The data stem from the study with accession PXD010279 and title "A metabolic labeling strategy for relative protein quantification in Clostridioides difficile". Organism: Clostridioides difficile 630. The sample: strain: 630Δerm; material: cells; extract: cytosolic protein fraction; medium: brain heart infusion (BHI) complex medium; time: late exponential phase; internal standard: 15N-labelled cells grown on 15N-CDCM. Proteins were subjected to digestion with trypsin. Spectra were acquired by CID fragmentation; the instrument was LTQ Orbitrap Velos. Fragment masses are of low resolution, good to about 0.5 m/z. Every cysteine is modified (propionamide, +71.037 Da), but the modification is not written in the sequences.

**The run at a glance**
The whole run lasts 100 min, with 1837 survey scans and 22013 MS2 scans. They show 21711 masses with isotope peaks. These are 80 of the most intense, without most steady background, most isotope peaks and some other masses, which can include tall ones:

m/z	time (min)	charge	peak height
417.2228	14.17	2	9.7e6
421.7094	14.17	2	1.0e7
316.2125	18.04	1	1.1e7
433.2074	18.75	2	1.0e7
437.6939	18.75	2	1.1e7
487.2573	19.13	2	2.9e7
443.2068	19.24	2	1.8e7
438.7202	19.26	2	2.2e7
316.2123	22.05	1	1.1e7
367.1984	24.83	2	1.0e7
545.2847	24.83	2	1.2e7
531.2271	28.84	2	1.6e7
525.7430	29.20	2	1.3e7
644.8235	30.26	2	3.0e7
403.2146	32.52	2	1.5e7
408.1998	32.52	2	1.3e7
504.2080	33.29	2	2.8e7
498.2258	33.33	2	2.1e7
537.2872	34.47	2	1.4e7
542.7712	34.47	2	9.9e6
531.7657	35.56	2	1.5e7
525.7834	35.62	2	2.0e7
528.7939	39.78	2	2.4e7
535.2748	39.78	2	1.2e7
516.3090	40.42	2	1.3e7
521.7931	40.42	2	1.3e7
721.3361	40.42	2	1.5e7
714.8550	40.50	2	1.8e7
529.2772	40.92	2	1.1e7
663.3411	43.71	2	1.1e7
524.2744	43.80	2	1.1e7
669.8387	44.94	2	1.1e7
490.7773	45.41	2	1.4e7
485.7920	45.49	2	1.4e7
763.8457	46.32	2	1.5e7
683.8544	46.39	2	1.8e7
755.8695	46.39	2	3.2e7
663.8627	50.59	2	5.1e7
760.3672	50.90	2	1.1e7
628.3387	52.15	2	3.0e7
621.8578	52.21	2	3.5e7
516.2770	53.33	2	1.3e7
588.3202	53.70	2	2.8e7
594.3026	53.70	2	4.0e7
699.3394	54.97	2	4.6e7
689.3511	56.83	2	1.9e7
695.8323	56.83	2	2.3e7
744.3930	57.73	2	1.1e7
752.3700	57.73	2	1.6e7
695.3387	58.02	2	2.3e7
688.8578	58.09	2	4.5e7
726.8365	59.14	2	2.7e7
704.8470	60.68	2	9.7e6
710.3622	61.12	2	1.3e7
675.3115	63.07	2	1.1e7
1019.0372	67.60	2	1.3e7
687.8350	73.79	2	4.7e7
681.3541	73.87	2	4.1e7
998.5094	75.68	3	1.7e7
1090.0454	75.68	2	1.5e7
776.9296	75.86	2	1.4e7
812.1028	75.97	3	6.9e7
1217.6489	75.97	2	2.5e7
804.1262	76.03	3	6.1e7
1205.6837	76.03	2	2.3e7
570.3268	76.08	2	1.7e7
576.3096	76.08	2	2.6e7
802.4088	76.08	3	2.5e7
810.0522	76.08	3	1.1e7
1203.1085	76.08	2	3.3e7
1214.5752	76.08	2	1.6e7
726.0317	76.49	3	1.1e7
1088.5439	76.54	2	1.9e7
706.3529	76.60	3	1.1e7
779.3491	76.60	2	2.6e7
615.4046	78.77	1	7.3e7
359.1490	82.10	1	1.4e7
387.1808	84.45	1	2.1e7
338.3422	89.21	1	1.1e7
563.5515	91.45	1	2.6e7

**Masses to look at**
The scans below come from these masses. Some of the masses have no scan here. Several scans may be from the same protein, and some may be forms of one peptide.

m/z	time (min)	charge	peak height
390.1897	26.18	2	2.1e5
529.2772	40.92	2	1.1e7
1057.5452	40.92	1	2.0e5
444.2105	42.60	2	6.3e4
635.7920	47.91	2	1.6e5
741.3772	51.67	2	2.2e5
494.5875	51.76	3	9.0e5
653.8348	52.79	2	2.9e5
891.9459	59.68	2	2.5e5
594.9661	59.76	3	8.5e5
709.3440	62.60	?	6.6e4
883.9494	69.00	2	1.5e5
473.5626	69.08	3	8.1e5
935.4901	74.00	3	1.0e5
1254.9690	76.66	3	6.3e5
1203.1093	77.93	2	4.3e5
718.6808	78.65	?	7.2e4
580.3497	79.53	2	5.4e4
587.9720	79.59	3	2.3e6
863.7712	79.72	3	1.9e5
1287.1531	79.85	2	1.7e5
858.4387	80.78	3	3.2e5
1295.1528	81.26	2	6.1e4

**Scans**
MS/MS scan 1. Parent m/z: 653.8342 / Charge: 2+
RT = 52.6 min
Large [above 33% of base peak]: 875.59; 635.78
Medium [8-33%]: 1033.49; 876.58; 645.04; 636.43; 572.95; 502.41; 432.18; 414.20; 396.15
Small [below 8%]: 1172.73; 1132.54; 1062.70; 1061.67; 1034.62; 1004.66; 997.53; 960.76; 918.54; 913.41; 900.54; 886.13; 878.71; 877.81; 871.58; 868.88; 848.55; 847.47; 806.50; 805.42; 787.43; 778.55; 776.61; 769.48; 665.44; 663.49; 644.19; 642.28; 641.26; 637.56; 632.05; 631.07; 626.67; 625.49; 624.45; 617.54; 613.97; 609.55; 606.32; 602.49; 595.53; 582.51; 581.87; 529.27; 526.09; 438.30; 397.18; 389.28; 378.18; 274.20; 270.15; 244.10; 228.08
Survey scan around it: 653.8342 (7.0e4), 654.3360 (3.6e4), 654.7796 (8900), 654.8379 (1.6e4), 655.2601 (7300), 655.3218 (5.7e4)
First choice: GSTGEPLYLDVR
Confidence: very high, 99%
Source protein: Pyruvate:ferredoxin oxidoreductase (pfo, Q183B6)
Labelled peaks:
| m/z | ion |
|---|---|
| 274.20 | y2 |
| 389.28 | y3 |
| 414.20 | b5-H2O |
| 432.18 | b5 |
| 438.30 | y7++ |
| 502.41 | y4 |
| 572.95 | y10-H2O++ |
| 581.87 | y10++ |
| 642.28 | b7 |
| 645.04 | precursor-H2O++ |
| 665.44 | y5 |
| 805.42 | b8 |
| 806.50 | b8 isotope |
| 875.59 | y7 |
| 876.58 | y7 isotope |
| 918.54 | b9 |
| 1004.66 | y8 |
| 1033.49 | b10 |
| 1034.62 | b10 isotope |
| 1061.67 | y9 |
| 1062.70 | y9 isotope |

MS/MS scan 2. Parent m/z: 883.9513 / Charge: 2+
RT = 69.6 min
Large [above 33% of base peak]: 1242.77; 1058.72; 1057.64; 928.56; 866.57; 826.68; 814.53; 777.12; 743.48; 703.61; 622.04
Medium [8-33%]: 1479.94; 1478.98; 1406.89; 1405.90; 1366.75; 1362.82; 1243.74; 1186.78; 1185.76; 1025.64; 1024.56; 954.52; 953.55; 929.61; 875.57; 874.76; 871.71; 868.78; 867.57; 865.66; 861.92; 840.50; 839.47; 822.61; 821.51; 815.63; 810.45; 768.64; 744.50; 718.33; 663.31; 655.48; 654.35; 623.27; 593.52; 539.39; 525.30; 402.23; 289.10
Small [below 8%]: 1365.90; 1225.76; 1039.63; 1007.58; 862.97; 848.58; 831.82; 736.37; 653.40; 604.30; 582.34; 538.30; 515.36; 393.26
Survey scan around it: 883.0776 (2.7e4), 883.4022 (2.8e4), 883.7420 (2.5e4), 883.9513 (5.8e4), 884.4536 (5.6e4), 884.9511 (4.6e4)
First choice: DVFYGKENAPMIIGGR
Confidence: very high, 99%
Source protein: Pyruvate:ferredoxin oxidoreductase (pfo, Q183B6)
Labelled peaks:
| m/z | ion |
|---|---|
| 289.10 | y3 |
| 402.23 | y4 |
| 515.36 | y5 |
| 525.30 | b4 |
| 582.34 | b5 |
| 593.52 | y11++ |
| 622.04 | y12++ |
| 703.61 | y13++ |
| 743.48 | y7 |
| 744.50 | y7 isotope |
| 777.12 | y14++ |
| 814.53 | y8 |
| 815.63 | y8 isotope |
| 821.51 | b7-H2O |
| 822.61 | b7-H2O isotope |
| 826.68 | y15++ |
| 839.47 | b7 |
| 840.50 | b7 isotope |
| 928.56 | y9 |
| 929.61 | y9 isotope |
| 953.55 | b8 |
| 1007.58 | b9-NH3 |
| 1024.56 | b9 |
| 1025.64 | b9 isotope |
| 1039.63 | y10-H2O |
| 1057.64 | y10 |
| 1058.72 | y10 isotope |
| 1185.76 | y11 |
| 1186.78 | y11 isotope |
| 1225.76 | y12-NH3 |
| 1242.77 | y12 |
| 1243.74 | y12 isotope |
| 1365.90 | b12 |
| 1405.90 | y13 |
| 1406.89 | y13 isotope |

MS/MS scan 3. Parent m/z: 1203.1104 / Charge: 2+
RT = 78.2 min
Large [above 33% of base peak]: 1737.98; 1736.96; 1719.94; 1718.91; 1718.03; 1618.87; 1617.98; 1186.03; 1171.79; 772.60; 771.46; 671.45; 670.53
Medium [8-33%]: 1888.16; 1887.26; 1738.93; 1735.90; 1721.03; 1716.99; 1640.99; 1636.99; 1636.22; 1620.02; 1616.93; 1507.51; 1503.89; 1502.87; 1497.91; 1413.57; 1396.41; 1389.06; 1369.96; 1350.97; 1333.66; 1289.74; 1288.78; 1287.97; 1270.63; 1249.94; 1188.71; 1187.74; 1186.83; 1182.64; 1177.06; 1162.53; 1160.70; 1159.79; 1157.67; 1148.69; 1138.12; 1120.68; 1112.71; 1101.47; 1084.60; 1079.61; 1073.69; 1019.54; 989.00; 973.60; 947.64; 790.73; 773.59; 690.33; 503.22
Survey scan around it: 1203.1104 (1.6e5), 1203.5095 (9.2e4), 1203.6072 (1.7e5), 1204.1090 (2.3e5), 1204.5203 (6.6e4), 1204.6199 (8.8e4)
First choice: NGFTVGIVDDVTN(deam)TSLTPSEPIK
Confidence: moderate, 70%
Alternatives: N(deam)GFTVGIVDDVTNTSLTPSEPIK - very low, 5%
Source protein: Pyruvate:ferredoxin oxidoreductase (pfo, Q183B6), if the peptide is right
Labelled peaks under the best match:
| m/z | ion |
|---|---|
| 670.53 | y6 |
| 771.46 | y7 |
| 772.60 | y7 isotope |
| 1187.74 | y11 |
| 1188.71 | y11 isotope |
| 1288.78 | y12 |
| 1289.74 | y12 isotope |
| 1333.66 | b13 |
| 1502.87 | y14 |
| 1503.89 | b15-H2O |
| 1616.93 | b16-H2O |
| 1617.98 | y15 |
| 1716.99 | y16 |
| 1718.03 | b17-H2O |
| 1718.91 | b17-H2O isotope |
| 1735.90 | b17 |

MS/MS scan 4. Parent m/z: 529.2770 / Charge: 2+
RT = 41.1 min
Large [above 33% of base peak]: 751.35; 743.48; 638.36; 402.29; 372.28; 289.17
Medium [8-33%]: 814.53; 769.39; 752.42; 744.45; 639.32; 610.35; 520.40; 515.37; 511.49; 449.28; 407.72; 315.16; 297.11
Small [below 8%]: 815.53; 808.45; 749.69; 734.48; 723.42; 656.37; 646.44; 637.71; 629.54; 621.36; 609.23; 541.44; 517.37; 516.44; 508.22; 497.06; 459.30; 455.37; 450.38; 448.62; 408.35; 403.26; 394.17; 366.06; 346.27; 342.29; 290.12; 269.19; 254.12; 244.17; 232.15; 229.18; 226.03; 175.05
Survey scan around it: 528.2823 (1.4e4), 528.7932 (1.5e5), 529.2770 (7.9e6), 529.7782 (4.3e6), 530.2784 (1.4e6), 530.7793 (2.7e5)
Compared with scan 2, the neutral mass is about 709.35 Da lighter. Shared peaks include that scan's y3, y4, y5, y7 and y8. Moved by the same mass: that scan's b8 to 244.17 (b2 here), b9 to 315.16 (b3 here), b12 to 656.37 (b6 here).
First choice: ENAPMIIGGR
Confidence: very high, 99%
Source protein: Pyruvate:ferredoxin oxidoreductase (pfo, Q183B6)
Labelled peaks:
| m/z | ion |
|---|---|
| 226.03 | b2-H2O |
| 232.15 | y2 |
| 244.17 | b2 |
| 289.17 | y3 |
| 297.11 | b3-H2O |
| 315.16 | b3 |
| 372.28 | y7++ |
| 394.17 | b4-H2O |
| 402.29 | y4 |
| 403.26 | y4 isotope |
| 407.72 | y8++ |
| 515.37 | y5 |
| 516.44 | y5 isotope |
| 520.40 | precursor-H2O++ |
| 638.36 | b6-H2O |
| 646.44 | y6 |
| 656.37 | b6 |
| 743.48 | y7 |
| 744.45 | y7 isotope |
| 751.35 | b7-H2O |
| 769.39 | b7 |
| 808.45 | b8-H2O |
| 814.53 | y8 |
| 815.53 | y8 isotope |

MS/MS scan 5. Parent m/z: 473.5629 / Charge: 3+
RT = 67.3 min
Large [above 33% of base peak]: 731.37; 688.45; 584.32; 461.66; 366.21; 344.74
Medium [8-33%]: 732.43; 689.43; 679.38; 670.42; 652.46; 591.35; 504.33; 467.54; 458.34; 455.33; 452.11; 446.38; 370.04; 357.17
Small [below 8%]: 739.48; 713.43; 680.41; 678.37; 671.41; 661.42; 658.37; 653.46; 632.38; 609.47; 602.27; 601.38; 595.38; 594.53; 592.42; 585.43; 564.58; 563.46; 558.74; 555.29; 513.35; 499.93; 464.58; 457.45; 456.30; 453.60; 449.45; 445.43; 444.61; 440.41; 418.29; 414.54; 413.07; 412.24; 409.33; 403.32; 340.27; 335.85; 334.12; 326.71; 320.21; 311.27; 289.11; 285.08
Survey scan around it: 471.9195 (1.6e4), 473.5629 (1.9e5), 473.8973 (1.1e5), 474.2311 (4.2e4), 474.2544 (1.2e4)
First choice: HFLDAM(ox)PSTVER
Confidence: very high, 99%
Source protein: Pyruvate:ferredoxin oxidoreductase (pfo, Q183B6)
Labelled peaks:
| m/z | ion |
|---|---|
| 285.08 | b2 |
| 344.74 | y6++ |
| 357.17 | b6-H2O++ |
| 366.21 | b6++ |
| 403.32 | y3 |
| 418.29 | y7++ |
| 458.34 | b8++ |
| 504.33 | y4 |
| 513.35 | b4 |
| 584.32 | b5 |
| 585.43 | b5 isotope |
| 591.35 | y5 |
| 592.42 | y5 isotope |
| 670.42 | y6-H2O |
| 688.45 | y6 |
| 689.43 | y6 isotope |
| 731.37 | b6 |
| 732.43 | b6 isotope |

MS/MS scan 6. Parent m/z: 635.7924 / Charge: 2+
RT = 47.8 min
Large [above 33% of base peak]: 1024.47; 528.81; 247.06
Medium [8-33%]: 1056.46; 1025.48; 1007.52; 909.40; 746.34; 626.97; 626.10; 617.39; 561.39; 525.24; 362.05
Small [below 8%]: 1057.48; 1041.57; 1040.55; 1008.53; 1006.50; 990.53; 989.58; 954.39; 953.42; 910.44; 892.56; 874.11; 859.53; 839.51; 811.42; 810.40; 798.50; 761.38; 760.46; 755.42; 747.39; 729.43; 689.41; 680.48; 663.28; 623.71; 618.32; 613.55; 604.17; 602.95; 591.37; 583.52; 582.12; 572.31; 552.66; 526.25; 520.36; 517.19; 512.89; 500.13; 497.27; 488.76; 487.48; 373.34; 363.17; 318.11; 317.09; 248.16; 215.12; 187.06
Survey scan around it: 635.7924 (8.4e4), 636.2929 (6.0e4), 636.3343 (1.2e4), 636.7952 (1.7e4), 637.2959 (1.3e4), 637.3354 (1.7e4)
Compared with scan 2, this peptide measures about 496.32 Da lighter. Shared peaks include that scan's b4, b5, b8 and b9. Moved by the same mass: scan 2's y7 to 247.06 (y2 here), y8 to 318.11 (y3 here), y11 to 689.41 (y6 here), y12 to 746.34 (y7 here), y13 to 909.40 (y8 here).
First choice: DVFYGKENAPM
Confidence: very high, 99%
Source protein: Pyruvate:ferredoxin oxidoreductase (pfo, Q183B6)
Labelled peaks:
| m/z | ion |
|---|---|
| 215.12 | b2 |
| 247.06 | y2 |
| 318.11 | y3 |
| 362.05 | b3 |
| 363.17 | b3 isotope |
| 497.27 | a4 |
| 525.24 | b4 |
| 526.25 | b4 isotope |
| 528.81 | y9++ |
| 561.39 | b10++ or y5 |
| 582.12 | b5 |
| 626.97 | precursor-H2O++ |
| 689.41 | y6 |
| 746.34 | y7 |
| 747.39 | y7 isotope |
| 909.40 | y8 |
| 910.44 | y8 isotope |
| 953.42 | b8 |
| 954.39 | b8 isotope |
| 1006.50 | b9-H2O |
| 1007.52 | b9-NH3 |
| 1008.53 | b9-NH3 isotope |
| 1024.47 | b9 |
| 1025.48 | b9 isotope |
| 1056.46 | y9 |
| 1057.48 | y9 isotope |

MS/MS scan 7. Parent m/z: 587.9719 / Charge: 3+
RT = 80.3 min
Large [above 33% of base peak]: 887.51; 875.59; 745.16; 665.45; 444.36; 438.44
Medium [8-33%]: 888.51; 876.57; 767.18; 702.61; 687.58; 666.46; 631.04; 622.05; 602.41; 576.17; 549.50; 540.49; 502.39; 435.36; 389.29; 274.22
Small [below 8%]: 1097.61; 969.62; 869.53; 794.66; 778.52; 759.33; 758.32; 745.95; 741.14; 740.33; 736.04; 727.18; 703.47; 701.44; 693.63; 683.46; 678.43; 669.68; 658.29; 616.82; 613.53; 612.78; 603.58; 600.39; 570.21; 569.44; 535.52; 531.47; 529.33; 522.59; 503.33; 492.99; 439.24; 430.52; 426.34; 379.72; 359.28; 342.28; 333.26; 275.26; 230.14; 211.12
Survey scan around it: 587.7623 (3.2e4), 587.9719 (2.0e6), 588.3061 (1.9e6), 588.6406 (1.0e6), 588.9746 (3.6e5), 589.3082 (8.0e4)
Against scan 1, the neutral mass is about 455.24 Da heavier. Shared peaks include scan 1's y2, y3, y4, y5, y7 and y7++. Shifted by that mass: that scan's b5 to 887.51 (b9 here), b7 to 1097.61 (b11 here).
First choice: TKEPGSTGEPLYLDVR
Confidence: very high, 99%
Source protein: Pyruvate:ferredoxin oxidoreductase (pfo, Q183B6)
Labelled peaks:
| m/z | ion |
|---|---|
| 230.14 | b2 |
| 274.22 | y2 |
| 333.26 | y5++ |
| 359.28 | b3 |
| 389.29 | y3 |
| 435.36 | b9-H2O++ |
| 438.44 | y7++ |
| 444.36 | b9++ |
| 492.99 | b10++ |
| 502.39 | y4 |
| 503.33 | y4 isotope |
| 531.47 | y9++ |
| 540.49 | b11-H2O++ |
| 549.50 | b11++ |
| 600.39 | b6 |
| 622.05 | b12-H2O++ |
| 631.04 | b12++ |
| 665.45 | y5 |
| 666.46 | y5 isotope |
| 687.58 | b13++ |
| 701.44 | b7 |
| 702.61 | y13++ |
| 736.04 | b14-H2O++ |
| 745.16 | b14++ |
| 767.18 | y14++ |
| 778.52 | y6 |
| 794.66 | b15++ |
| 869.53 | b9-H2O |
| 875.59 | y7 |
| 876.57 | y7 isotope |
| 887.51 | b9 |
| 888.51 | b9 isotope |
| 1097.61 | b11 |

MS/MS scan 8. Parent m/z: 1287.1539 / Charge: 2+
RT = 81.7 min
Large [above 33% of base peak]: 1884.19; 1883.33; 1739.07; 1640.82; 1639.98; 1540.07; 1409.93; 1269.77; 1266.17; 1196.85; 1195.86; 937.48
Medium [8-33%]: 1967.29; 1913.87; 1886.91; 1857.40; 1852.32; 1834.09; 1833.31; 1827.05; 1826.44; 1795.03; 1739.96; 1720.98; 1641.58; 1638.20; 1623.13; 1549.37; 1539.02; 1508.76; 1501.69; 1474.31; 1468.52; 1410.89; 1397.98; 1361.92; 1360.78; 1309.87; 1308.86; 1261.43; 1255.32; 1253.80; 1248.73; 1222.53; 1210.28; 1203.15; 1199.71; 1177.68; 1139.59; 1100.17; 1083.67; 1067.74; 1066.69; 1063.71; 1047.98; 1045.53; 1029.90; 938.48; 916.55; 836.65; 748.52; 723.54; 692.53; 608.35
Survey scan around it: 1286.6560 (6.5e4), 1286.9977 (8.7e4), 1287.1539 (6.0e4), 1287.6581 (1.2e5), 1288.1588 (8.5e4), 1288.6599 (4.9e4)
First choice: YVLIAMGSVTETIEETIDYLNAK
Confidence: very high, 99%
Source protein: Pyruvate:ferredoxin oxidoreductase (pfo, Q183B6)
Labelled peaks:
| m/z | ion |
|---|---|
| 723.54 | y6 |
| 748.52 | b7 |
| 836.65 | y7 |
| 937.48 | y8 |
| 938.48 | y8 isotope |
| 1066.69 | y9 |
| 1067.74 | y9 isotope |
| 1177.68 | y10-H2O |
| 1195.86 | y10 |
| 1308.86 | y11 |
| 1309.87 | y11 isotope |
| 1409.93 | y12 |
| 1410.89 | y12 isotope |
| 1539.02 | y13 |
| 1639.98 | y14 |
| 1739.07 | y15 |
| 1739.96 | y15 isotope |
| 1883.33 | y17 |
| 1884.19 | y17 isotope |

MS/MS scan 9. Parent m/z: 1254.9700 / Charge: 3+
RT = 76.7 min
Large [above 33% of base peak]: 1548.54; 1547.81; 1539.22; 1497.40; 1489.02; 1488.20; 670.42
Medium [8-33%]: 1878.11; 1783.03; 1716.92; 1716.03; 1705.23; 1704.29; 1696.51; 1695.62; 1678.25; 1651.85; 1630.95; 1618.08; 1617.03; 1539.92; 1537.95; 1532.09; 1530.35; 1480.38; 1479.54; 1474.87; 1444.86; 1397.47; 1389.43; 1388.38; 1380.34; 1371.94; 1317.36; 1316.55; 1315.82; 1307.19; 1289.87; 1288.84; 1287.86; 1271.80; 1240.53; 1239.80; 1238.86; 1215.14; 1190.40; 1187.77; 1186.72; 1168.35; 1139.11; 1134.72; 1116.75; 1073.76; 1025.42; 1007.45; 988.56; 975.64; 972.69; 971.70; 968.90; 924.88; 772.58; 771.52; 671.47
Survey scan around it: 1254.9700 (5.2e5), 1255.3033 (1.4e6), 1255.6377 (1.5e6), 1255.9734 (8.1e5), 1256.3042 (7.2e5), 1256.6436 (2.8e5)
First choice: TVFDNLVSEQPKN(deam)GFTVGIVDDVTNTSLTPSEPIK
Confidence: moderate, 80%
Source protein: Pyruvate:ferredoxin oxidoreductase (pfo, Q183B6), if the peptide is right
Labelled peaks:
| m/z | ion |
|---|---|
| 670.42 | y6 |
| 671.47 | y6 isotope |
| 771.52 | y7 |
| 772.58 | b7-NH3 |
| 971.70 | y9 |
| 988.56 | b9-NH3 |
| 1186.72 | y11 |
| 1187.77 | y11 isotope |
| 1238.86 | b23++ |
| 1287.86 | y12 |
| 1315.82 | y25++ |
| 1488.20 | y28++ |
| 1617.03 | y15 |
| 1704.29 | b32++ |
| 1716.03 | y16 |
| 1716.92 | y16 isotope |
| 1878.11 | b17 |

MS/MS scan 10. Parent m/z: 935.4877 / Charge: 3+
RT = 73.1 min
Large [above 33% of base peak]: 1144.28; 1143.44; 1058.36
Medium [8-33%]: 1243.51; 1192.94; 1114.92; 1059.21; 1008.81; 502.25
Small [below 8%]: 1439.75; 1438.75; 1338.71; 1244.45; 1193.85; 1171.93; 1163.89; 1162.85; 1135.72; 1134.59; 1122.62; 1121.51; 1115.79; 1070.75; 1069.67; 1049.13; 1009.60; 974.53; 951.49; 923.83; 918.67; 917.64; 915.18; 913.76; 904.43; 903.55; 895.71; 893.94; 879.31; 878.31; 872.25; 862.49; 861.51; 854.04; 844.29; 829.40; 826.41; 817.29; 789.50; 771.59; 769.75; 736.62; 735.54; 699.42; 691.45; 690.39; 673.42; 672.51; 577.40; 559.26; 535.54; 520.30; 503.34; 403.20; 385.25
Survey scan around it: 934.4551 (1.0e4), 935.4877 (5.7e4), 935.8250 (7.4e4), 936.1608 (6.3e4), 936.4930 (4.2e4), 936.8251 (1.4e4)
First choice: N(deam)GFTVGIVDDVTNTSLTPSEPIKIASK
Confidence: moderate, 80%
Source protein: Pyruvate:ferredoxin oxidoreductase (pfo, Q183B6), if the peptide is right
Labelled peaks:
| m/z | ion |
|---|---|
| 403.20 | b4-H2O |
| 502.25 | b5-H2O |
| 503.34 | b5-H2O isotope |
| 690.39 | b7 |
| 691.45 | b7 isotope |
| 893.94 | y17++ |
| 1008.81 | y19++ |
| 1049.13 | y20-H2O++ |
| 1058.36 | y20++ |
| 1069.67 | y10 |
| 1070.75 | y10 isotope |
| 1114.92 | y21++ |
| 1143.44 | y22++ |
| 1192.94 | y23++ |
| 1243.51 | y24++ |

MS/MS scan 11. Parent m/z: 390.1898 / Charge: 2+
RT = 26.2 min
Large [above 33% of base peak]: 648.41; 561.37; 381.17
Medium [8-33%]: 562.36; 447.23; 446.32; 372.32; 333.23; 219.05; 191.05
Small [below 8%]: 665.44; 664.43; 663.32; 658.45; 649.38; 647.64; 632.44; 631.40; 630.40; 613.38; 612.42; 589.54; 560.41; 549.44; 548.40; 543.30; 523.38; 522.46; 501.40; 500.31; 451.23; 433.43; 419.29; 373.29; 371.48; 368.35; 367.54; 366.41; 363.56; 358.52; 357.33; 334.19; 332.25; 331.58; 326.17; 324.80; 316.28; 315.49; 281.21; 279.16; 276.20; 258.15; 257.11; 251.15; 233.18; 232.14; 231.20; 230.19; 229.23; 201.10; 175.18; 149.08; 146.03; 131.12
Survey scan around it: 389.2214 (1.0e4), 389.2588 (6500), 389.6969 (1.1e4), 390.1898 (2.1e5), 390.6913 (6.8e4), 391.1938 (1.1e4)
First choice: MSN(deam)LTGR
Confidence: very high, 98%
Source protein: Pyruvate:ferredoxin oxidoreductase (pfo, Q183B6)
Labelled peaks:
| m/z | ion |
|---|---|
| 191.05 | a2 |
| 201.10 | b2-H2O |
| 219.05 | b2 |
| 232.14 | y2 |
| 281.21 | y5++ |
| 324.80 | y6++ |
| 333.23 | y3 |
| 334.19 | b3 |
| 381.17 | precursor-H2O++ |
| 446.32 | y4 |
| 447.23 | b4 |
| 543.30 | y5-H2O |
| 548.40 | b5 |
| 561.37 | y5 |
| 562.36 | y5 isotope |
| 630.40 | y6-H2O |
| 648.41 | y6 |
| 649.38 | y6 isotope |

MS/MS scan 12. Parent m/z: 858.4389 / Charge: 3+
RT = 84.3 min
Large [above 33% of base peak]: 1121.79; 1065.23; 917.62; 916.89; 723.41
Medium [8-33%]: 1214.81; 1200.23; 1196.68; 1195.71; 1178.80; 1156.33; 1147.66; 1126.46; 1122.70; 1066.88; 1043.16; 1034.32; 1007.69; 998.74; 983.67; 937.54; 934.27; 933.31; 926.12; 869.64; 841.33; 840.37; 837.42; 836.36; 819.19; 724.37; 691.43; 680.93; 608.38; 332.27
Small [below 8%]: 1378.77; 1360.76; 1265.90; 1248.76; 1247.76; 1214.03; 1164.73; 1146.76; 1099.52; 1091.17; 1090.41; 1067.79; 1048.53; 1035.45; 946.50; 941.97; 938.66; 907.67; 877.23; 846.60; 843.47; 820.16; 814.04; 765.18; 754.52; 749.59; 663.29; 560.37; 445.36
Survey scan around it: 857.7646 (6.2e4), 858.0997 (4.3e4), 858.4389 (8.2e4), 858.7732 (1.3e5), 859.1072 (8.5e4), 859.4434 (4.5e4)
Same neutral mass as scan 8, in a different charge state, but 3 min later. The peaks in common include that scan's y6, y7, y8 and y10.
First choice: YVLIAMGSVTETIEETIDYLNAK
Confidence: very high, 99%
Source protein: Pyruvate:ferredoxin oxidoreductase (pfo, Q183B6)
Labelled peaks:
| m/z | ion |
|---|---|
| 332.27 | y3 |
| 445.36 | y4 |
| 560.37 | b5 |
| 608.38 | y5 |
| 680.93 | b13-H2O++ |
| 691.43 | b6 |
| 723.41 | y6 |
| 724.37 | y6 isotope |
| 754.52 | b14++ |
| 819.19 | b15++ |
| 836.36 | y7 |
| 837.42 | y7 isotope |
| 869.64 | b16++ |
| 916.89 | b17-H2O++ |
| 926.12 | b17++ |
| 937.54 | y8 |
| 938.66 | y8 isotope |
| 941.97 | y17++ |
| 983.67 | b18++ |
| 998.74 | y18-H2O++ |
| 1007.69 | y18++ |
| 1043.16 | y19++ |
| 1048.53 | y9-H2O |
| 1065.23 | b19++ |
| 1099.52 | y20++ |
| 1121.79 | b20++ |
| 1156.33 | y21++ |
| 1164.73 | b11 |
| 1178.80 | b21++ |
| 1195.71 | y10 |
| 1196.68 | y10 isotope |
| 1247.76 | b12-H2O |
| 1360.76 | b13-H2O |
| 1378.77 | b13 |

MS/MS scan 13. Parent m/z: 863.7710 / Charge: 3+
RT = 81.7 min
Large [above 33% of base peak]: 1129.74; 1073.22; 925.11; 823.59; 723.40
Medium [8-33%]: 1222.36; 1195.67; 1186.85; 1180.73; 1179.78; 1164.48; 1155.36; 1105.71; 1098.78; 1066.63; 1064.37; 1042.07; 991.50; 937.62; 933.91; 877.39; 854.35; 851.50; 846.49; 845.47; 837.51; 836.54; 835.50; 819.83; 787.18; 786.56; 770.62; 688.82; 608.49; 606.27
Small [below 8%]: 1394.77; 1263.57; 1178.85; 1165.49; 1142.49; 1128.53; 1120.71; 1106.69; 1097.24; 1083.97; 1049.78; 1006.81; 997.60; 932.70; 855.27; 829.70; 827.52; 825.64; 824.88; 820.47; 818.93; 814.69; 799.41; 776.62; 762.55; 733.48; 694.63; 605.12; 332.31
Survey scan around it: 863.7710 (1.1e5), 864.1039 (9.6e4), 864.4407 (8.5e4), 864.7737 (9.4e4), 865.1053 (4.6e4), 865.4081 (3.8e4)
Relative to scan 12, the neutral mass is about 16.00 Da heavier. Recurring here: that scan's y3, y5, y6, y7, y8 and y10. Moved by the same mass, divided by the ion's charge: that scan's b13 to 1394.77, b14++ to 762.55, b16++ to 877.39, b18++ to 991.50, b19++ to 1073.22.
First choice: YVLIAM(ox)GSVTETIEETIDYLNAK
Confidence: very high, 99%
Source protein: Pyruvate:ferredoxin oxidoreductase (pfo, Q183B6)
Labelled peaks:
| m/z | ion |
|---|---|
| 332.31 | y3 |
| 608.49 | y5 |
| 723.40 | y6 |
| 762.55 | b14++ |
| 820.47 | y14++ |
| 836.54 | y7 |
| 837.51 | y7 isotope |
| 851.50 | b8 |
| 877.39 | b16++ |
| 925.11 | b17-H2O++ |
| 937.62 | y8 |
| 991.50 | b18++ |
| 1042.07 | y19-H2O++ |
| 1064.37 | b19-H2O++ |
| 1066.63 | y9 |
| 1073.22 | b19++ |
| 1098.78 | y20-H2O++ |
| 1120.71 | b20-H2O++ |
| 1129.74 | b20++ |
| 1155.36 | y21-H2O++ |
| 1164.48 | y21++ |
| 1186.85 | b21++ |
| 1195.67 | y10 |
| 1222.36 | b22++ |
| 1394.77 | b13 |

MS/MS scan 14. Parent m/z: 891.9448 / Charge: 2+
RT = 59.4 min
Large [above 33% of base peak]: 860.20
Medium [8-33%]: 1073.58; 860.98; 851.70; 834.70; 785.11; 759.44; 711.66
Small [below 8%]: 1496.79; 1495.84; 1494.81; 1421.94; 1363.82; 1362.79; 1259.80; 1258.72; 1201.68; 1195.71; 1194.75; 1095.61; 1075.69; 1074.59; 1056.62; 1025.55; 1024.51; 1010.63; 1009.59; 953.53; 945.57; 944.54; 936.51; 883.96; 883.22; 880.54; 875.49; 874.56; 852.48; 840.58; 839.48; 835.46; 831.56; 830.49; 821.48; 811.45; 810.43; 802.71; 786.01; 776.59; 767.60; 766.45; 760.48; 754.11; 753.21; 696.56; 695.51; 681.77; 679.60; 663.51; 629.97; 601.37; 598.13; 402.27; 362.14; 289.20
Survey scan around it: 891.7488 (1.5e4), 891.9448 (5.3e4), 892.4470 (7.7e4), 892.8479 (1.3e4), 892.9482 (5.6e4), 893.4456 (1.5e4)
Relative to scan 2, this peptide measures about 15.99 Da heavier. Recurring here: scan 2's b7, b8, b9, y3 and y4. Moved by the same mass: that scan's y7 to 759.44, y8 to 830.49, y9 to 944.54, y10 to 1073.58, y11 to 1201.68.
First choice: DVFYGKENAPM(ox)IIGGR
Confidence: very high, 99%
Source protein: Pyruvate:ferredoxin oxidoreductase (pfo, Q183B6)
Labelled peaks:
| m/z | ion |
|---|---|
| 289.20 | y3 |
| 402.27 | y4 |
| 629.97 | y12++ |
| 711.66 | y13++ |
| 759.44 | y7 |
| 760.48 | y7 isotope |
| 785.11 | y14++ |
| 821.48 | b7-H2O |
| 830.49 | y8 |
| 831.56 | y8 isotope |
| 834.70 | y15++ |
| 839.48 | b7 |
| 840.58 | b7 isotope |
| 944.54 | y9 |
| 945.57 | y9 isotope |
| 953.53 | b8 |
| 1024.51 | b9 |
| 1025.55 | b9 isotope |
| 1073.58 | y10 |
| 1074.59 | y10 isotope |
| 1201.68 | y11 |
| 1258.72 | y12 |
| 1259.80 | y12 isotope |
| 1494.81 | b13 |
| 1495.84 | b13 isotope |

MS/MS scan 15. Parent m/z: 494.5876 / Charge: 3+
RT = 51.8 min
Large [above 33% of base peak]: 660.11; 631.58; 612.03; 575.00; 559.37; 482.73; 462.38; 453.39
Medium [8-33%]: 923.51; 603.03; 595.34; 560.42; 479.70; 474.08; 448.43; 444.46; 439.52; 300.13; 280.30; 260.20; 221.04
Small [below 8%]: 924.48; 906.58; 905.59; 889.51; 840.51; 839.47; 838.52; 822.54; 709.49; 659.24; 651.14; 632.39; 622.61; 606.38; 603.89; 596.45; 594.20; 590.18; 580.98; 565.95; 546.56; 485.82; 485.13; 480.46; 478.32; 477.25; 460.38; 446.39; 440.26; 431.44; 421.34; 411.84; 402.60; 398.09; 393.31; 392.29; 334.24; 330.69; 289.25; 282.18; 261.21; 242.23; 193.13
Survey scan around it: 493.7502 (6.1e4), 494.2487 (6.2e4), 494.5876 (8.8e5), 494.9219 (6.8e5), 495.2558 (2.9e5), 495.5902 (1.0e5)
First choice: YGLGSKDTTPSDIK
Confidence: very high, 99%
Source protein: Pyruvate:ferredoxin oxidoreductase (pfo, Q183B6)
Labelled peaks:
| m/z | ion |
|---|---|
| 193.13 | a2 |
| 221.04 | b2 |
| 242.23 | y2-H2O |
| 260.20 | y2 |
| 280.30 | y5++ |
| 334.24 | b3 |
| 411.84 | b8++ |
| 453.39 | b9-H2O++ |
| 462.38 | y4 or b9++ |
| 478.32 | b5 |
| 559.37 | y5 |
| 560.42 | y5 isotope |
| 575.00 | y11++ |
| 603.03 | b12-H2O++ |
| 606.38 | b6 |
| 612.03 | b12++ |
| 631.58 | y12++ |
| 660.11 | y13++ |
| 822.54 | b8 |
| 923.51 | b9 |
| 924.48 | b9 isotope |

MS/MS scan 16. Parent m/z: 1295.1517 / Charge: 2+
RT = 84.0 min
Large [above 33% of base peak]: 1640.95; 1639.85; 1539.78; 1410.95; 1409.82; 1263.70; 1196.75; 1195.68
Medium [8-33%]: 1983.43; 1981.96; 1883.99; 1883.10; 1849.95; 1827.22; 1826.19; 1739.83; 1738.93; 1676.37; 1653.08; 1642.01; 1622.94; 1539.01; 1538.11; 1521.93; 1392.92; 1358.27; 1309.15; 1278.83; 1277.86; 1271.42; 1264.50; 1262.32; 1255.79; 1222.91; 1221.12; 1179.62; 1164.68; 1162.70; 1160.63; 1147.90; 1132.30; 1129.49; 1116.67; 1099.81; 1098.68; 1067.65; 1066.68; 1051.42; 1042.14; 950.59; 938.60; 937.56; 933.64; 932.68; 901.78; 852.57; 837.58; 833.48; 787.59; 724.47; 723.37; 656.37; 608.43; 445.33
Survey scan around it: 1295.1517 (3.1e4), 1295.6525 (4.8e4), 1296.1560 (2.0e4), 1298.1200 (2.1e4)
The same neutral mass as scan 13, at another charge, but 2 min later. Shared peaks include scan 13's y5, y6, y8, y9 and y10.
First choice: YVLIAM(ox)GSVTETIEETIDYLNAK
Confidence: very high, 99%
Source protein: Pyruvate:ferredoxin oxidoreductase (pfo, Q183B6)
Labelled peaks:
| m/z | ion |
|---|---|
| 445.33 | y4 |
| 608.43 | y5 |
| 723.37 | y6 |
| 833.48 | b8-H2O |
| 937.56 | y8 |
| 950.59 | b9 |
| 1066.68 | y9 |
| 1162.70 | b11-H2O |
| 1195.68 | y10 |
| 1196.75 | y10 isotope |
| 1263.70 | b12-H2O |
| 1409.82 | y12 |
| 1539.01 | y13 |
| 1639.85 | y14 |
| 1738.93 | y15 |
| 1739.83 | y15 isotope |
| 1883.10 | y17 |
| 1883.99 | y17 isotope |
| 1981.96 | b18 |

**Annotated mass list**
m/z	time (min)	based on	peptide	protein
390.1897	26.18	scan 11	MSN(deam)LTGR	pfo
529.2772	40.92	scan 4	ENAPMIIGGR	pfo
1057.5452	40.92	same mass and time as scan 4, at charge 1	ENAPMIIGGR	pfo
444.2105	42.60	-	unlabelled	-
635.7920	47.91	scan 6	DVFYGKENAPM	pfo
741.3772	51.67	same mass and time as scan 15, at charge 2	YGLGSKDTTPSDIK	pfo
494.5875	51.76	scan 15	YGLGSKDTTPSDIK	pfo
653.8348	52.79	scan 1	GSTGEPLYLDVR	pfo
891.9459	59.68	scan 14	DVFYGKENAPM(ox)IIGGR	pfo
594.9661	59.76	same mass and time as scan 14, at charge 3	DVFYGKENAPM(ox)IIGGR	pfo
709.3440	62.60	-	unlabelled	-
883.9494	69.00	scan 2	DVFYGKENAPMIIGGR	pfo
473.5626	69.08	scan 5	HFLDAM(ox)PSTVER	pfo
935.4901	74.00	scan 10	N(deam)GFTVGIVDDVTNTSLTPSEPIKIASK (uncertain)	pfo, if the peptide is right
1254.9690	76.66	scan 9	TVFDNLVSEQPKN(deam)GFTVGIVDDVTNTSLTPSEPIK (uncertain)	pfo, if the peptide is right
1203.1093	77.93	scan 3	NGFTVGIVDDVTN(deam)TSLTPSEPIK (uncertain)	pfo, if the peptide is right
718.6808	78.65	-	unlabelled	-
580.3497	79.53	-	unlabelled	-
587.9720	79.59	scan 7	TKEPGSTGEPLYLDVR	pfo
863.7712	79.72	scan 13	YVLIAM(ox)GSVTETIEETIDYLNAK	pfo
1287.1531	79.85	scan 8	YVLIAMGSVTETIEETIDYLNAK	pfo
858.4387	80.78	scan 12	YVLIAMGSVTETIEETIDYLNAK	pfo
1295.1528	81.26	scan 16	YVLIAM(ox)GSVTETIEETIDYLNAK	pfo

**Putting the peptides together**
- Scans 1, 2, 4, 5, 6, 7, 8, 11, 12, 13, 14, 15 and 16: 9 peptides of Pyruvate:ferredoxin oxidoreductase (pfo, Q183B6). These scans cover residues 250-256, 271-293, 312-323 and 330-375 of its 1179 residues. Scans 3, 9 and 10 may belong here too.